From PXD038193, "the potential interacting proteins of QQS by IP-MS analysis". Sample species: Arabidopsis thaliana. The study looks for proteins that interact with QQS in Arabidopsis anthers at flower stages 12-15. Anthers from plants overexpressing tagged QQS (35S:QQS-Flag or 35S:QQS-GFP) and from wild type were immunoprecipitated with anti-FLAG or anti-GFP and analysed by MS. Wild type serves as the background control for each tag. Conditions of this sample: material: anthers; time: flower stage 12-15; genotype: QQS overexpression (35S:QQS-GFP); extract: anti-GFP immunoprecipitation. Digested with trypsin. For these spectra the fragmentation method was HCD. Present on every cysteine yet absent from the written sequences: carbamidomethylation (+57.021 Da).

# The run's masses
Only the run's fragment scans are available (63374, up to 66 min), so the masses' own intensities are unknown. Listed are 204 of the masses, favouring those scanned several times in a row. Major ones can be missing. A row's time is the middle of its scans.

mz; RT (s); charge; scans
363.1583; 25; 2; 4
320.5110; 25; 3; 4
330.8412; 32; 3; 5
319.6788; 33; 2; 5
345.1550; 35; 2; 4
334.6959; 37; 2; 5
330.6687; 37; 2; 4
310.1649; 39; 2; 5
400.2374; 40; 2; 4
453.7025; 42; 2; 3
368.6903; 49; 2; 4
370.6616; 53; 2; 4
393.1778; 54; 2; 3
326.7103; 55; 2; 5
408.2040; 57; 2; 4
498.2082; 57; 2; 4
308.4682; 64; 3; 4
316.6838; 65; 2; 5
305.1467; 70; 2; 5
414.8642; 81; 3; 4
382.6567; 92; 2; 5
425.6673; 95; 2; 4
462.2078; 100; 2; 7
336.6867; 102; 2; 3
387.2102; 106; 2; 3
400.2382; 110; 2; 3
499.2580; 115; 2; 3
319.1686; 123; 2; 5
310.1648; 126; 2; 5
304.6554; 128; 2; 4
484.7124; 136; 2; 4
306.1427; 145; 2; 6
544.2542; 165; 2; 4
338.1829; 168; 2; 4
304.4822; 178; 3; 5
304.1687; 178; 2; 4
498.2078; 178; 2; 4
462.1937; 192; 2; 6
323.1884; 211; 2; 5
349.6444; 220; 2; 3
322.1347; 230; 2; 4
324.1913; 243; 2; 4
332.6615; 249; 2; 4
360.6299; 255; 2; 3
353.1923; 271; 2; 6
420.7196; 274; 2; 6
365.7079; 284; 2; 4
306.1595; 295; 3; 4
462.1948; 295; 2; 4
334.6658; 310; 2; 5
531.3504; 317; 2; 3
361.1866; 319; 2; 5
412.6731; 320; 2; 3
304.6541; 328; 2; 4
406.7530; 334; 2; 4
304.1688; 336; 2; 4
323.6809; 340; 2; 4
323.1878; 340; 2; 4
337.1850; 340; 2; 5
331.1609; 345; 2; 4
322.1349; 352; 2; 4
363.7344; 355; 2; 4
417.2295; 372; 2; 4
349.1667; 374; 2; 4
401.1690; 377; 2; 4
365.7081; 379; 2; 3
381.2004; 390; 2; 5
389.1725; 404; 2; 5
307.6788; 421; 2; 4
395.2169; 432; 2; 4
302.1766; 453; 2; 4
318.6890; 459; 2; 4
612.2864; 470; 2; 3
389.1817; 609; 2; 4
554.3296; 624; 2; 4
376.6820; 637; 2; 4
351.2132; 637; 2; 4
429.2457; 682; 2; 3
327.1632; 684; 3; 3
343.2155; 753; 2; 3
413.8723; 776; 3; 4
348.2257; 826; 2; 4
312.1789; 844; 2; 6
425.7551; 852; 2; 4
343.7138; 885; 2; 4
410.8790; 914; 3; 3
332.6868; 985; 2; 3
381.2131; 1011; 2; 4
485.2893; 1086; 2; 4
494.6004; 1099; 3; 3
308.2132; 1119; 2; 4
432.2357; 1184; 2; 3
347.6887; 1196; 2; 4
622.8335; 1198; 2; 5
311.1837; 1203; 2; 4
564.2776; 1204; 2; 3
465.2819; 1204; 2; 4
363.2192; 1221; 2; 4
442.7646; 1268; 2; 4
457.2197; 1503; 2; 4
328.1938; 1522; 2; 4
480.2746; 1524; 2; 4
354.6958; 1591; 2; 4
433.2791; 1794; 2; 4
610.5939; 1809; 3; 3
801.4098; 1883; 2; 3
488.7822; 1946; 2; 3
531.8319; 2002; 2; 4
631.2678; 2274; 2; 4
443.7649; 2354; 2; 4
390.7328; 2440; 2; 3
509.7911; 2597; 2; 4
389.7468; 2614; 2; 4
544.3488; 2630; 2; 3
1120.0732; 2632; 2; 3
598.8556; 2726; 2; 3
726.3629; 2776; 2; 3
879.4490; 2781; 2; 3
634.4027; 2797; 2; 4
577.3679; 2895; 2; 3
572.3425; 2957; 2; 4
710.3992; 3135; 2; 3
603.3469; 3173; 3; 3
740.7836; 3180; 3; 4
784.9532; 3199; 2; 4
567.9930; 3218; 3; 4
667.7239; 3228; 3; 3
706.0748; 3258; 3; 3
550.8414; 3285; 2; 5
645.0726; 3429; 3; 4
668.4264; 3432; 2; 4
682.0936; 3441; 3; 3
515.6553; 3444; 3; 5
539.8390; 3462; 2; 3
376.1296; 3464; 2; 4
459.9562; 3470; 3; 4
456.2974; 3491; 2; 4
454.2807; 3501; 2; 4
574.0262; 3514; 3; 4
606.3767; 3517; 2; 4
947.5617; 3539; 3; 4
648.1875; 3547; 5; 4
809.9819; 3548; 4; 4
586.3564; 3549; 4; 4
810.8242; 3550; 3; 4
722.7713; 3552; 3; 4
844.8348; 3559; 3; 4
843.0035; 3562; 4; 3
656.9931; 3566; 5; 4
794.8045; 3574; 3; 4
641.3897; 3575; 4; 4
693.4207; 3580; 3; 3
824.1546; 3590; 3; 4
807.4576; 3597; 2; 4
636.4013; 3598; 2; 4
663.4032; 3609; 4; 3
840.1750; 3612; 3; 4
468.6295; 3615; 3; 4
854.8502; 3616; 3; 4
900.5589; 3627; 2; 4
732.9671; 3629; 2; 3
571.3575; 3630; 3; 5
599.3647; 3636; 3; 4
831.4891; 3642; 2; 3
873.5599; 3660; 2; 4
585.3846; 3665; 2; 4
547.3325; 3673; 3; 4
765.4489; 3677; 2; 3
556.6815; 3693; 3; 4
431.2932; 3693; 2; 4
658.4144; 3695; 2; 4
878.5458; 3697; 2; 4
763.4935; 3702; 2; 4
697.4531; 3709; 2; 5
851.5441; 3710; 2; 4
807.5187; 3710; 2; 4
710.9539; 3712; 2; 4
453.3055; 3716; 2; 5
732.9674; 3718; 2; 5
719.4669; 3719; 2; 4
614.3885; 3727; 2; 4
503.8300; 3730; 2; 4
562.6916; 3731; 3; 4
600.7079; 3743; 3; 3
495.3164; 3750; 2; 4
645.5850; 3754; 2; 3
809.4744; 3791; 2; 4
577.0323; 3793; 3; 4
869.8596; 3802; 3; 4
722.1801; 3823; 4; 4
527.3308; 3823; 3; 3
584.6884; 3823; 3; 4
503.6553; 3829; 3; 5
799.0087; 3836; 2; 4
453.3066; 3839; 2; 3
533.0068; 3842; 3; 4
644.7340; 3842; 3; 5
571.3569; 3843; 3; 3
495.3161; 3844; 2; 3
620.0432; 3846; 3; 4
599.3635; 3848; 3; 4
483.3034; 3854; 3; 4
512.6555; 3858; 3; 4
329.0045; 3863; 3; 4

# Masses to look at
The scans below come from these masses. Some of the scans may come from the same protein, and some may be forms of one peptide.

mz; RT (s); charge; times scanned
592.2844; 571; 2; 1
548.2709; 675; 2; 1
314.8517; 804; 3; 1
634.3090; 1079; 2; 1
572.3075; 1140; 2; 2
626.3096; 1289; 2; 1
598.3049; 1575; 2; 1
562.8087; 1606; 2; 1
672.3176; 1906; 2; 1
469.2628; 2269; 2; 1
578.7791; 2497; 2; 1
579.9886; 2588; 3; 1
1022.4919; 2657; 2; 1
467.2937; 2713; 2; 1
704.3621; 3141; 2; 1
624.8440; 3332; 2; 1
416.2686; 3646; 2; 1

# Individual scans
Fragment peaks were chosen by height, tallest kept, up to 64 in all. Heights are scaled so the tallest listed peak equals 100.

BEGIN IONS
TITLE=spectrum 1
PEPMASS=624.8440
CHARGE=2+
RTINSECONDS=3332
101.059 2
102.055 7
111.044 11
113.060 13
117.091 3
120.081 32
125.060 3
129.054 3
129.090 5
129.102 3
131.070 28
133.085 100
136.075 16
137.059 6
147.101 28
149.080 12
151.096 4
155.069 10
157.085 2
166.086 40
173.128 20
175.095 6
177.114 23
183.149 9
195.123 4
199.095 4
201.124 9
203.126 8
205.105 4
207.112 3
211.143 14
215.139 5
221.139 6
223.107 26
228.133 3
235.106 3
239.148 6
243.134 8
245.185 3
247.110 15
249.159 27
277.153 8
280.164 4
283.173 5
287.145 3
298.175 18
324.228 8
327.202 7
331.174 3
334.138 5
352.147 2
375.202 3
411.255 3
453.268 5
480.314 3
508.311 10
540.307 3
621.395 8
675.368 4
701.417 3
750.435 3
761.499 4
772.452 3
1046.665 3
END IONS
Peptide candidates:
* YIPLSPILEGF 90%
From: 26S proteasome non-ATPase regulatory subunit 2 homolog A (RPN1A, Q9SIV2) (or a close relative)
Annotation:
mz,ion
102.055,imm(E)
120.081,imm(F)
136.075,imm(Y)
166.086,y1
223.107,y2
249.159,a2
277.153,b2
280.164,internal PLS-18
298.175,internal PLS
324.228,internal IPL
334.138,y3-18
352.147,y3
411.255,internal IPLS
453.268,internal PILE
508.311,internal PLSPI
621.395,internal PLSPIL
675.368,y6

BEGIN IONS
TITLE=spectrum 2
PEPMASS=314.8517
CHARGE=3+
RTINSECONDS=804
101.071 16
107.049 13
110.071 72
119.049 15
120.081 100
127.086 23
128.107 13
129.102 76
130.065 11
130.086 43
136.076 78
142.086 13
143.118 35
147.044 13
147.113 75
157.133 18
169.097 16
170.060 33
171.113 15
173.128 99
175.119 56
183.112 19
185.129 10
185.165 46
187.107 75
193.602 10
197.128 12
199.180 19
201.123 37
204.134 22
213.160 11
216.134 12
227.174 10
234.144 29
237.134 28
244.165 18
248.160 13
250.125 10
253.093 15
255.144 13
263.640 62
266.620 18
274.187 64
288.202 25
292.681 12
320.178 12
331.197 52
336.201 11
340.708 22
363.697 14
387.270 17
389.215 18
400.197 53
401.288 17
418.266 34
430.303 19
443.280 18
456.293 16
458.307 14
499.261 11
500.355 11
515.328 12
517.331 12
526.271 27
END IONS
Peptide candidates:
* YVHVIPSK 99%
From: SNARE-interacting protein KEULE (KEU, Q9C5X3)
Annotation:
mz,ion
110.071,imm(H)
129.102,y1-18
130.086,y1-17
136.076,imm(Y)
147.113,y1
216.134,y2-18
234.144,y2
331.197,y3
336.201,internal VHV
340.708,y6^2
400.197,b3
499.261,b4

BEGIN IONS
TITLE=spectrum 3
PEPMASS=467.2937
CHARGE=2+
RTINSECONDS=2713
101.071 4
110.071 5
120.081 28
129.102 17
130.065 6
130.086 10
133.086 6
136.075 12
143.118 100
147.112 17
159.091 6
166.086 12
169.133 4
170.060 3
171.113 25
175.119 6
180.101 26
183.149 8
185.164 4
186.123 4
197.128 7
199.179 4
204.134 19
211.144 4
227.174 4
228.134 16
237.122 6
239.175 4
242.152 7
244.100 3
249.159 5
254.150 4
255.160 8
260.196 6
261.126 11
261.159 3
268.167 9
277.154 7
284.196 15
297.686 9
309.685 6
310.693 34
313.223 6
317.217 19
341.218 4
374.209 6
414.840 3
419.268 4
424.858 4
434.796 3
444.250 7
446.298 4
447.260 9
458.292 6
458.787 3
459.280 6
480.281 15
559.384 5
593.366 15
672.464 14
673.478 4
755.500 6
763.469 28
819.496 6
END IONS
Peptide candidates:
* GLGLLYLGK 99%
From: 26S proteasome non-ATPase regulatory subunit 2 homolog A (RPN1A, Q9SIV2) (or a close relative)
Annotation:
mz,ion
129.102,y1-18
130.086,y1-17
136.075,imm(Y)
143.118,a2
147.112,y1
171.113,b2
186.123,y2-18
199.179,internal LL-28
204.134,y2
227.174,internal LL
228.134,b3
249.159,internal LY-28
277.154,internal LY
284.196,internal LGL
313.223,a4
317.217,y3
341.218,b4
447.260,internal GLLY
480.281,y4
593.366,y5
763.469,y7

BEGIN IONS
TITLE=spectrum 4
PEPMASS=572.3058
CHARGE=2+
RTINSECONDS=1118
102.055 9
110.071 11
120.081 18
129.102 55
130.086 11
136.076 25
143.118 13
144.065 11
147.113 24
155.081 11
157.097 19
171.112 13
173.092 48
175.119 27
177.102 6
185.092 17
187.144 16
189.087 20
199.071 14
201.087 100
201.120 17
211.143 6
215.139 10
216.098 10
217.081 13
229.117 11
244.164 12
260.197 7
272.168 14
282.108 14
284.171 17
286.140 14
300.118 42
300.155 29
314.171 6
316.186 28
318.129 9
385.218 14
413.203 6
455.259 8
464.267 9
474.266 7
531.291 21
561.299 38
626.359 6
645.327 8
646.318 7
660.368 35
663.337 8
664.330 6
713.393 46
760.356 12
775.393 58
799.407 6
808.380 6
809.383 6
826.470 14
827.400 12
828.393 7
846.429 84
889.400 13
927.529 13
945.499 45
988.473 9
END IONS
Peptide candidates:
* DTTLSQLTHK 99%
From: Small ribosomal subunit protein mS29 (At1g16870, A0A654EAI6)
Annotation:
mz,ion
110.071,imm(H)
129.102,y1-18
130.086,y1-17
147.113,y1
189.087,a2
199.071,b2-18
217.081,b2
284.171,y2
300.118,b3-18
316.186,internal TTL
318.129,b3
385.218,y3
413.203,b4-18
455.259,y8-18^2
464.267,y8^2
626.359,y5
713.393,y6
826.470,y7
927.529,y8
Another precursor seems to contribute: AEVADVSEAVR/2 at m/z 573.29, with y1 175.119, b2 201.087, b3 300.155, y4 474.266, y5 561.299, y6 660.368, y7 775.393, y8 846.429, y9 945.499

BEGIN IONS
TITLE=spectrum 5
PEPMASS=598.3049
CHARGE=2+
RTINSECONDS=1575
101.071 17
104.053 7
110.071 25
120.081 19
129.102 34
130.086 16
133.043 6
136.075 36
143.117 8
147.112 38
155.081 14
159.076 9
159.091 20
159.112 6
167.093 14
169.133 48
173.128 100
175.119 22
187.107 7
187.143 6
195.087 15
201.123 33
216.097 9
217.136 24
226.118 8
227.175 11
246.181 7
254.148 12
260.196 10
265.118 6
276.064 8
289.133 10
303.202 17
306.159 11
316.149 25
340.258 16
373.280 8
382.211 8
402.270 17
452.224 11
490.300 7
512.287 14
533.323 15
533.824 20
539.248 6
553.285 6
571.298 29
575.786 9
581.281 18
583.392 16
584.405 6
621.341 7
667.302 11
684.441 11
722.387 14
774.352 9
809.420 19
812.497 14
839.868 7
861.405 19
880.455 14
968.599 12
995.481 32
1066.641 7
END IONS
Peptide candidates:
* SLDASTMTTLR 99%
From: SNARE-interacting protein KEULE (KEU, Q9C5X3)
Annotation:
mz,ion
104.053,imm(M)
173.128,a2
175.119,y1
201.123,b2
316.149,b3
490.300,y4
621.341,y5
722.387,y6
809.420,y7
880.455,y8
995.481,y9

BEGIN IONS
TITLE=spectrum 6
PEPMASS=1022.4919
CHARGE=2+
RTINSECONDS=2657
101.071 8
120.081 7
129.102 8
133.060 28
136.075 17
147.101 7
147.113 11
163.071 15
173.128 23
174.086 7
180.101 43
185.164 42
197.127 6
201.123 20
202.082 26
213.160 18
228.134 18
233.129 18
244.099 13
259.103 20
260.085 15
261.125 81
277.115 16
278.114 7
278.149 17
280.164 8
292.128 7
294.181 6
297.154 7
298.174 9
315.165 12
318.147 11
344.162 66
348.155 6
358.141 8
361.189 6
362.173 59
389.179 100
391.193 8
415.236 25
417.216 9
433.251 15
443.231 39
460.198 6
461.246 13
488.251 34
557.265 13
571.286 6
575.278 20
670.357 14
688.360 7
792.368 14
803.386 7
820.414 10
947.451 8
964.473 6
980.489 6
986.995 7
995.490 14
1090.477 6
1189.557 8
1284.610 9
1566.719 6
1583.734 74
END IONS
Peptide candidates:
* LM[Oxidation]TVPSDSTTGSSGNWLFK 90%
From: 26S proteasome non-ATPase regulatory subunit 2 homolog A (RPN1A, Q9SIV2)
Annotation:
mz,ion
120.081,imm(F)
129.102,y1-18
147.113,y1
197.127,b2-64
233.129,a2
259.103,internal SGN
261.125,b2
294.181,y2
298.174,b3-64
344.162,b3-18
348.155,internal M[Oxidation]TV
362.173,b3
443.231,b4-18
461.246,b4
792.368,y15^2
995.490,y9
1284.610,y12
1566.719,y15-17
1583.734,y15

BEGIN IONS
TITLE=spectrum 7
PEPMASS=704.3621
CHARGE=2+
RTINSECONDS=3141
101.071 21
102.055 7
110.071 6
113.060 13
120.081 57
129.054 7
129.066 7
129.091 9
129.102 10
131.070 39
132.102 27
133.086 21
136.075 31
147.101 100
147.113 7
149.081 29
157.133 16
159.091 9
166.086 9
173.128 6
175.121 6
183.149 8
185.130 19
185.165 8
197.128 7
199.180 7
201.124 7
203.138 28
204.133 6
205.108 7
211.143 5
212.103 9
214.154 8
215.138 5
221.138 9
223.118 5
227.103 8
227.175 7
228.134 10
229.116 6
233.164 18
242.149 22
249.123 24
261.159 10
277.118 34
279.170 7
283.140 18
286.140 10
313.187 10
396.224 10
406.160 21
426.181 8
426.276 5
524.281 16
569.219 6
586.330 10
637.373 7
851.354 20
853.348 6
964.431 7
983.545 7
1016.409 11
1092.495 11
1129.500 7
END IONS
Peptide candidates:
* FEEYPNALQIAL 99%
From: 26S proteasome non-ATPase regulatory subunit 2 homolog A (RPN1A, Q9SIV2)
Annotation:
mz,ion
101.071,imm(Q)
102.055,imm(E)
120.081,imm(F)
132.102,y1
136.075,imm(Y)
203.138,y2
249.123,a2
277.118,b2
283.140,internal PNA
313.187,internal ALQ
396.224,internal PNAL
406.160,b3
524.281,internal PNALQ
569.219,b4
851.354,b7
964.431,b8
1092.495,b9

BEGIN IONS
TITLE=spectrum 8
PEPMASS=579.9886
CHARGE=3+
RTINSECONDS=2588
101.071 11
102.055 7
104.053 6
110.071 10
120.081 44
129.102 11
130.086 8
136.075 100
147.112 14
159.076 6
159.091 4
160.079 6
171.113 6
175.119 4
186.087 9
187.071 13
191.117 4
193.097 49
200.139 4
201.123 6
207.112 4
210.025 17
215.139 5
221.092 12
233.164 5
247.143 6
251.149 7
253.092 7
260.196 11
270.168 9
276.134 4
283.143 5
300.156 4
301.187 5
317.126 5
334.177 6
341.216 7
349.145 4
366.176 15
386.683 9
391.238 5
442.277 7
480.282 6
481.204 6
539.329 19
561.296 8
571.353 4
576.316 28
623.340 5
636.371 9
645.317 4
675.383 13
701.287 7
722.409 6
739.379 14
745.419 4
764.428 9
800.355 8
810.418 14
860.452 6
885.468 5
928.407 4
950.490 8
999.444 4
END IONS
Peptide candidates:
* IHDPIVLGEGAGVGYLK 99%
From: Small ribosomal subunit protein mS29 (At1g16870, A0A654EAI6)
Annotation:
mz,ion
102.055,imm(E)
110.071,imm(H)
129.102,y1-18
130.086,y1-17
136.075,imm(Y)
147.112,y1
186.087,internal GAG
251.149,b2
260.196,y2
300.156,internal LGE
334.177,internal GYL
366.176,b3
480.282,y4
576.316,b5
636.371,y6
675.383,b6
764.428,y8
950.490,y10

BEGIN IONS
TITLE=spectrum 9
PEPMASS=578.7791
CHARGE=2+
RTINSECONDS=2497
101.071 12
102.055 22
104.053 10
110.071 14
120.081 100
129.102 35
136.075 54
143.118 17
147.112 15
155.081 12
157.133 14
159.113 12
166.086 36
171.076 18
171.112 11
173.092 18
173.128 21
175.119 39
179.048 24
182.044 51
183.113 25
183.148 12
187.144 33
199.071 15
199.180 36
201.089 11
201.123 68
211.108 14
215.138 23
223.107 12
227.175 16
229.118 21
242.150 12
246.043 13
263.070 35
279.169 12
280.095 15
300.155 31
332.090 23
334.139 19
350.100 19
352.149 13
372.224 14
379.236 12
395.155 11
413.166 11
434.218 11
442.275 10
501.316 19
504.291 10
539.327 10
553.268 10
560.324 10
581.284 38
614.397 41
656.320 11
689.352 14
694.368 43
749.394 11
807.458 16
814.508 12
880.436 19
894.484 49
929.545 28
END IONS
Peptide candidates:
* DM[Oxidation]SLLFCVR 99%
From: 26S proteasome non-ATPase regulatory subunit 2 homolog A (RPN1A, Q9SIV2)
Annotation:
mz,ion
104.053,imm(M)
120.081,imm(F)
175.119,y1
199.071,b2-64
263.070,b2
332.090,b3-18
350.100,b3
434.218,y3
581.284,y4
694.368,y5
807.458,y6
894.484,y7
Another precursor seems to contribute: EVDSILQVVR/2 at m/z 579.33, with b2 229.118, y4 501.316, y5 614.397, y7 814.508, y8 929.545

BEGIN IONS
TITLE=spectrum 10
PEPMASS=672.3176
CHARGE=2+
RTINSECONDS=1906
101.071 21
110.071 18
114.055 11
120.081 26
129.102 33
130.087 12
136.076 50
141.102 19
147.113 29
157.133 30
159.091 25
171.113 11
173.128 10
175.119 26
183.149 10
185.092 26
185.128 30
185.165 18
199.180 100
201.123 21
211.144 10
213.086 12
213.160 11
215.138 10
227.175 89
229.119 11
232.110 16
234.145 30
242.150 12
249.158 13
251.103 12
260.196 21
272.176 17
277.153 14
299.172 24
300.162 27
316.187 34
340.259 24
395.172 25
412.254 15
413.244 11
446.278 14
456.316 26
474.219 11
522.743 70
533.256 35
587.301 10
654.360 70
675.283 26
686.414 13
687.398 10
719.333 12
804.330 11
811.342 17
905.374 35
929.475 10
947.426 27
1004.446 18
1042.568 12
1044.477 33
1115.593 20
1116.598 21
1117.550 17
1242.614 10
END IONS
Peptide candidates:
* IADPPMWPSDSK 50%
* LADPPMWPSDSK 50%
The I/L forms fit the peaks equally well.
From: Small ribosomal subunit protein mS29 (At1g16870, A0A654EAI6)
Annotation for the first candidate:
mz,ion
129.102,y1-18
130.087,y1-17
147.113,y1
157.133,a2
159.091,imm(W)
185.128,b2
234.145,y2
474.219,y8^2
522.743,y9^2
533.256,y5
719.333,y6
947.426,y8
1044.477,y9
Another precursor seems to contribute: LLLVTEGPEGCR/2 at m/z 672.35, with y1 175.119, b2 227.175, b3 340.259, y6 675.283, y7 804.330, y8 905.374, y9 1004.446

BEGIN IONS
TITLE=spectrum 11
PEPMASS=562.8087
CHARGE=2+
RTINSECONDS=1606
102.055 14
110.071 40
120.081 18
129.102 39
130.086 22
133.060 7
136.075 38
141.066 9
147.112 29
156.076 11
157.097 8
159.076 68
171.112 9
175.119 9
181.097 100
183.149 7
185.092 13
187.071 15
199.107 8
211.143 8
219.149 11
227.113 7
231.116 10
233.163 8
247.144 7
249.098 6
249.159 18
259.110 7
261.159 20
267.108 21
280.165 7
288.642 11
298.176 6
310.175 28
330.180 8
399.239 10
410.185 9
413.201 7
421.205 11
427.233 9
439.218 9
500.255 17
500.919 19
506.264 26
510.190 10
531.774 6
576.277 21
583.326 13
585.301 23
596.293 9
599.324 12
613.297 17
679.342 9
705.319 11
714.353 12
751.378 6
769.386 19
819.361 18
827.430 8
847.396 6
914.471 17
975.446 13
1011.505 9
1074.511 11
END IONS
Peptide candidates:
* IPSLDVGPNGR 90%
From: Small ribosomal subunit protein mS29 (At1g16870, A0A654EAI6)
Annotation:
mz,ion
175.119,y1
183.149,a2
211.143,b2
280.165,b3-18
298.176,b3
500.255,y5
506.264,y10^2
599.324,y6
714.353,y7
827.430,y8
914.471,y9
1011.505,y10

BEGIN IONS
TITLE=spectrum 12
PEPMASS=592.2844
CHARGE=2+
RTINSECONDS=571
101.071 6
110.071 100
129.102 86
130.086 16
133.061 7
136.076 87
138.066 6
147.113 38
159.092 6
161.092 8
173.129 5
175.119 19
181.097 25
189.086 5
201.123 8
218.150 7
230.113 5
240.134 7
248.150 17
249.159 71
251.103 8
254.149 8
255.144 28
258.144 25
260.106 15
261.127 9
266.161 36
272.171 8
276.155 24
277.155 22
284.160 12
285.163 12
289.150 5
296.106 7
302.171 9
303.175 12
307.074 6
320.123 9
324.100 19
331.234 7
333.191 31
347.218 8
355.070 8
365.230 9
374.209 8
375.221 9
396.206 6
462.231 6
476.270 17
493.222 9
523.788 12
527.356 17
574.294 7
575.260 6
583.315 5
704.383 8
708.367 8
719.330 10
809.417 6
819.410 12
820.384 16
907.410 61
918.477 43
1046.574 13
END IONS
Peptide candidates:
* YLSTQEEASR 99%
From: SNARE-interacting protein KEULE (KEU, Q9C5X3)
Annotation:
mz,ion
101.071,imm(Q)
136.076,imm(Y)
175.119,y1
249.159,a2
277.155,b2
284.160,internal LST-18
302.171,internal LST
333.191,y3
462.231,y4
719.330,y6
820.384,y7
907.410,y8

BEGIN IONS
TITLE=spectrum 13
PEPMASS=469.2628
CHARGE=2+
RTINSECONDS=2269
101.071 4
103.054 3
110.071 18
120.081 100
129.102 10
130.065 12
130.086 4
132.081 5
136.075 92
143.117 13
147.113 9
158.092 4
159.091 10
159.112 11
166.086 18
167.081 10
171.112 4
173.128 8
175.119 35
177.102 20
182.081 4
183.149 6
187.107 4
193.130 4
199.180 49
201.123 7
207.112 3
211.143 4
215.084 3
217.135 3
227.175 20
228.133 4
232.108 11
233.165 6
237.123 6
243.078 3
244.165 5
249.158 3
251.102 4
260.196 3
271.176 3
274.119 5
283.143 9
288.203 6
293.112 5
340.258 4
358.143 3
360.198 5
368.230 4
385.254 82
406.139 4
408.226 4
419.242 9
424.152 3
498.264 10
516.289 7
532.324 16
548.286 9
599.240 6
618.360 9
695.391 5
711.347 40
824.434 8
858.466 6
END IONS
Peptide candidates:
* LLYEMLR 99%
From: SNARE-interacting protein KEULE (KEU, Q9C5X3)
Annotation:
mz,ion
136.075,imm(Y)
158.092,y1-17
175.119,y1
199.180,a2
227.175,b2
271.176,y2-17
288.203,y2
406.139,internal YEM-18
419.242,y3
424.152,internal YEM
548.286,y4
711.347,y5
824.434,y6

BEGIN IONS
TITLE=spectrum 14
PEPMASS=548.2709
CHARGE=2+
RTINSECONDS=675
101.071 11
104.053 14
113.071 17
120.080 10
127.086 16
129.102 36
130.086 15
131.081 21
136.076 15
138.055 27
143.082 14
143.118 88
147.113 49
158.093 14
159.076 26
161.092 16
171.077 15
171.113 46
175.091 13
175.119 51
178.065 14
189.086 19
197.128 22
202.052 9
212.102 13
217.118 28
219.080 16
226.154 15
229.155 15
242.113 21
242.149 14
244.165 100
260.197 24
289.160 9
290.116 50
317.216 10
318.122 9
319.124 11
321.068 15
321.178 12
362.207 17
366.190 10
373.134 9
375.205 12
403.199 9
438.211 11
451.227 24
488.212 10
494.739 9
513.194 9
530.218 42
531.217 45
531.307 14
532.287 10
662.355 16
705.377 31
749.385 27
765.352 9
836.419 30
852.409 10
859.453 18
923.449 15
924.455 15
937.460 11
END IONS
Peptide candidates:
* ASTSSMTSVPK 99%
From: 26S proteasome non-ATPase regulatory subunit 2 homolog A (RPN1A, Q9SIV2)
Annotation:
mz,ion
104.053,imm(M)
129.102,y1-18
130.086,y1-17
131.081,a2
147.113,y1
159.076,b2
226.154,y2-18
242.113,b3-18
244.165,y2
366.190,y7-18^2
662.355,y6
749.385,y7
836.419,y8
937.460,y9

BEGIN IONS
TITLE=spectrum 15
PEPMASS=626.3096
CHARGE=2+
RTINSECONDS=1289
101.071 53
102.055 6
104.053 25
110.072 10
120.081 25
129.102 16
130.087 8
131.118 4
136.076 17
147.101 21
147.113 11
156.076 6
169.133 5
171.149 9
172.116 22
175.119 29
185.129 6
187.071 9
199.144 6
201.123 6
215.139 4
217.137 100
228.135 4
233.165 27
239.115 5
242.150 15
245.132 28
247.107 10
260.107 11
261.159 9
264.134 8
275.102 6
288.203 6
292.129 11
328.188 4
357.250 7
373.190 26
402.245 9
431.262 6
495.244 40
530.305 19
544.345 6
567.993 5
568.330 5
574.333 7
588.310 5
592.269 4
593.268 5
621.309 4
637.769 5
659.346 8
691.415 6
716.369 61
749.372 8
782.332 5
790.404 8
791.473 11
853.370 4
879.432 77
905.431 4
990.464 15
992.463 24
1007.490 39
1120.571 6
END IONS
Peptide candidates:
* MLQYGEQNIR 99%
From: 26S proteasome non-ATPase regulatory subunit 2 homolog A (RPN1A, Q9SIV2)
Annotation:
mz,ion
101.071,imm(Q)
102.055,imm(E)
104.053,imm(M)
136.076,imm(Y)
175.119,y1
187.071,internal GE
217.137,a2
228.135,internal NI
242.150,internal LQ
245.132,b2
264.134,internal QY-28
288.203,y2
292.129,internal QY
373.190,b3
402.245,y3
495.244,y8-18^2
530.305,y4
659.346,y5
716.369,y6
879.432,y7
990.464,y8-17
1007.490,y8
1120.571,y9
Another precursor seems to contribute: LFSDSESIQAR/2 at m/z 626.81, with b2 261.159, y5 574.333, y7 790.404, y8 905.431, y9 992.463

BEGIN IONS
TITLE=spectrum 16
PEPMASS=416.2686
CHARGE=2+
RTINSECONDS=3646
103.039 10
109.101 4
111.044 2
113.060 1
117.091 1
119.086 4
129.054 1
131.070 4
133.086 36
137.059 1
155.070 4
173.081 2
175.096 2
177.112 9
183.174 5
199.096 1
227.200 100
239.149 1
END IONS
Peptide candidates: none found

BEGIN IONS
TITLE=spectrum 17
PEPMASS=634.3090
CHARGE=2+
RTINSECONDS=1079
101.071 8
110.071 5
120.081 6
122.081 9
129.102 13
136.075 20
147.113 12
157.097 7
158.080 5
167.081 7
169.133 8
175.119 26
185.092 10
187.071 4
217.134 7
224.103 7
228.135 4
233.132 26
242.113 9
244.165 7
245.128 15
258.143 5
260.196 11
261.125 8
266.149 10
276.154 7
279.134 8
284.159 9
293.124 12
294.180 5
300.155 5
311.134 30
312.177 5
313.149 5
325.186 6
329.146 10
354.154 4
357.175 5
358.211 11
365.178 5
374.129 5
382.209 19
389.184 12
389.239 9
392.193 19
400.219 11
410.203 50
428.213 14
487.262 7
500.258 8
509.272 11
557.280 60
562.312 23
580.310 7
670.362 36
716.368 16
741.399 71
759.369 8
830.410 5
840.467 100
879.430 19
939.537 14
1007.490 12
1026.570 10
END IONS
Relative to scan 15, the neutral mass is about 16.00 Da heavier. Recurring here: scan 15's y1, y6, y7 and y8. Shifted by that mass: that scan's b2 to 261.125, b3 to 389.184.
Peptide candidates:
* M[Oxidation]LQYGEQNIR 60%
From: 26S proteasome non-ATPase regulatory subunit 2 homolog A (RPN1A, Q9SIV2), if the peptide is right
Annotation:
mz,ion
101.071,imm(Q)
136.075,imm(Y)
175.119,y1
233.132,a2
261.125,b2
325.186,b3-64
389.184,b3
716.368,y6
879.430,y7
1007.490,y8

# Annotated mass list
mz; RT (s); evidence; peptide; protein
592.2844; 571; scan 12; YLSTQEEASR; KEU
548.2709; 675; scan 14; ASTSSMTSVPK; RPN1A
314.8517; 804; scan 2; YVHVIPSK; KEU
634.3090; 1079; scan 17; M[Oxidation]LQYGEQNIR (uncertain); RPN1A, if the peptide is right
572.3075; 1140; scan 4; DTTLSQLTHK; Small ribosomal subunit protein mS29 (A0A654EAI6)
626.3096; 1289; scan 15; MLQYGEQNIR; RPN1A
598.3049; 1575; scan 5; SLDASTMTTLR; KEU
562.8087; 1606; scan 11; IPSLDVGPNGR; Small ribosomal subunit protein mS29 (A0A654EAI6)
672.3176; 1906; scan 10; IADPPMWPSDSK (I or L uncertain); Small ribosomal subunit protein mS29 (A0A654EAI6)
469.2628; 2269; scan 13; LLYEMLR; KEU
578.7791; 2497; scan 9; DM[Oxidation]SLLFCVR; RPN1A
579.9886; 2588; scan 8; IHDPIVLGEGAGVGYLK; Small ribosomal subunit protein mS29 (A0A654EAI6)
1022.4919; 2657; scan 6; LM[Oxidation]TVPSDSTTGSSGNWLFK; RPN1A
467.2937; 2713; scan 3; GLGLLYLGK; RPN1A (or a close relative)
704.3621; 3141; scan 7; FEEYPNALQIAL; RPN1A
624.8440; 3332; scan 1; YIPLSPILEGF; RPN1A (or a close relative)
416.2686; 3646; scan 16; unknown; -

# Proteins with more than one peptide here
- Scans 1, 3, 6, 7, 9, 14 and 15: 7 peptides of 26S proteasome non-ATPase regulatory subunit 2 homolog A (RPN1A, Q9SIV2). These scans cover residues 78-88, 254-265, 388-406, 566-574, 660-669, 737-745 and 869-879 of its 891 residues. 2 of the peptides could also come from a close relative. Scan 17 may belong here too.
- Scans 2, 5, 12 and 13: 4 peptides of SNARE-interacting protein KEULE (KEU, Q9C5X3). These scans cover residues 26-32, 212-222, 289-296 and 419-428 of its 666 residues.
- Scans 4, 8, 10 and 11: 4 peptides of Small ribosomal subunit protein mS29 (At1g16870, A0A654EAI6). These scans cover residues 111-121, 128-137, 190-201 and 289-305 of its 480 residues.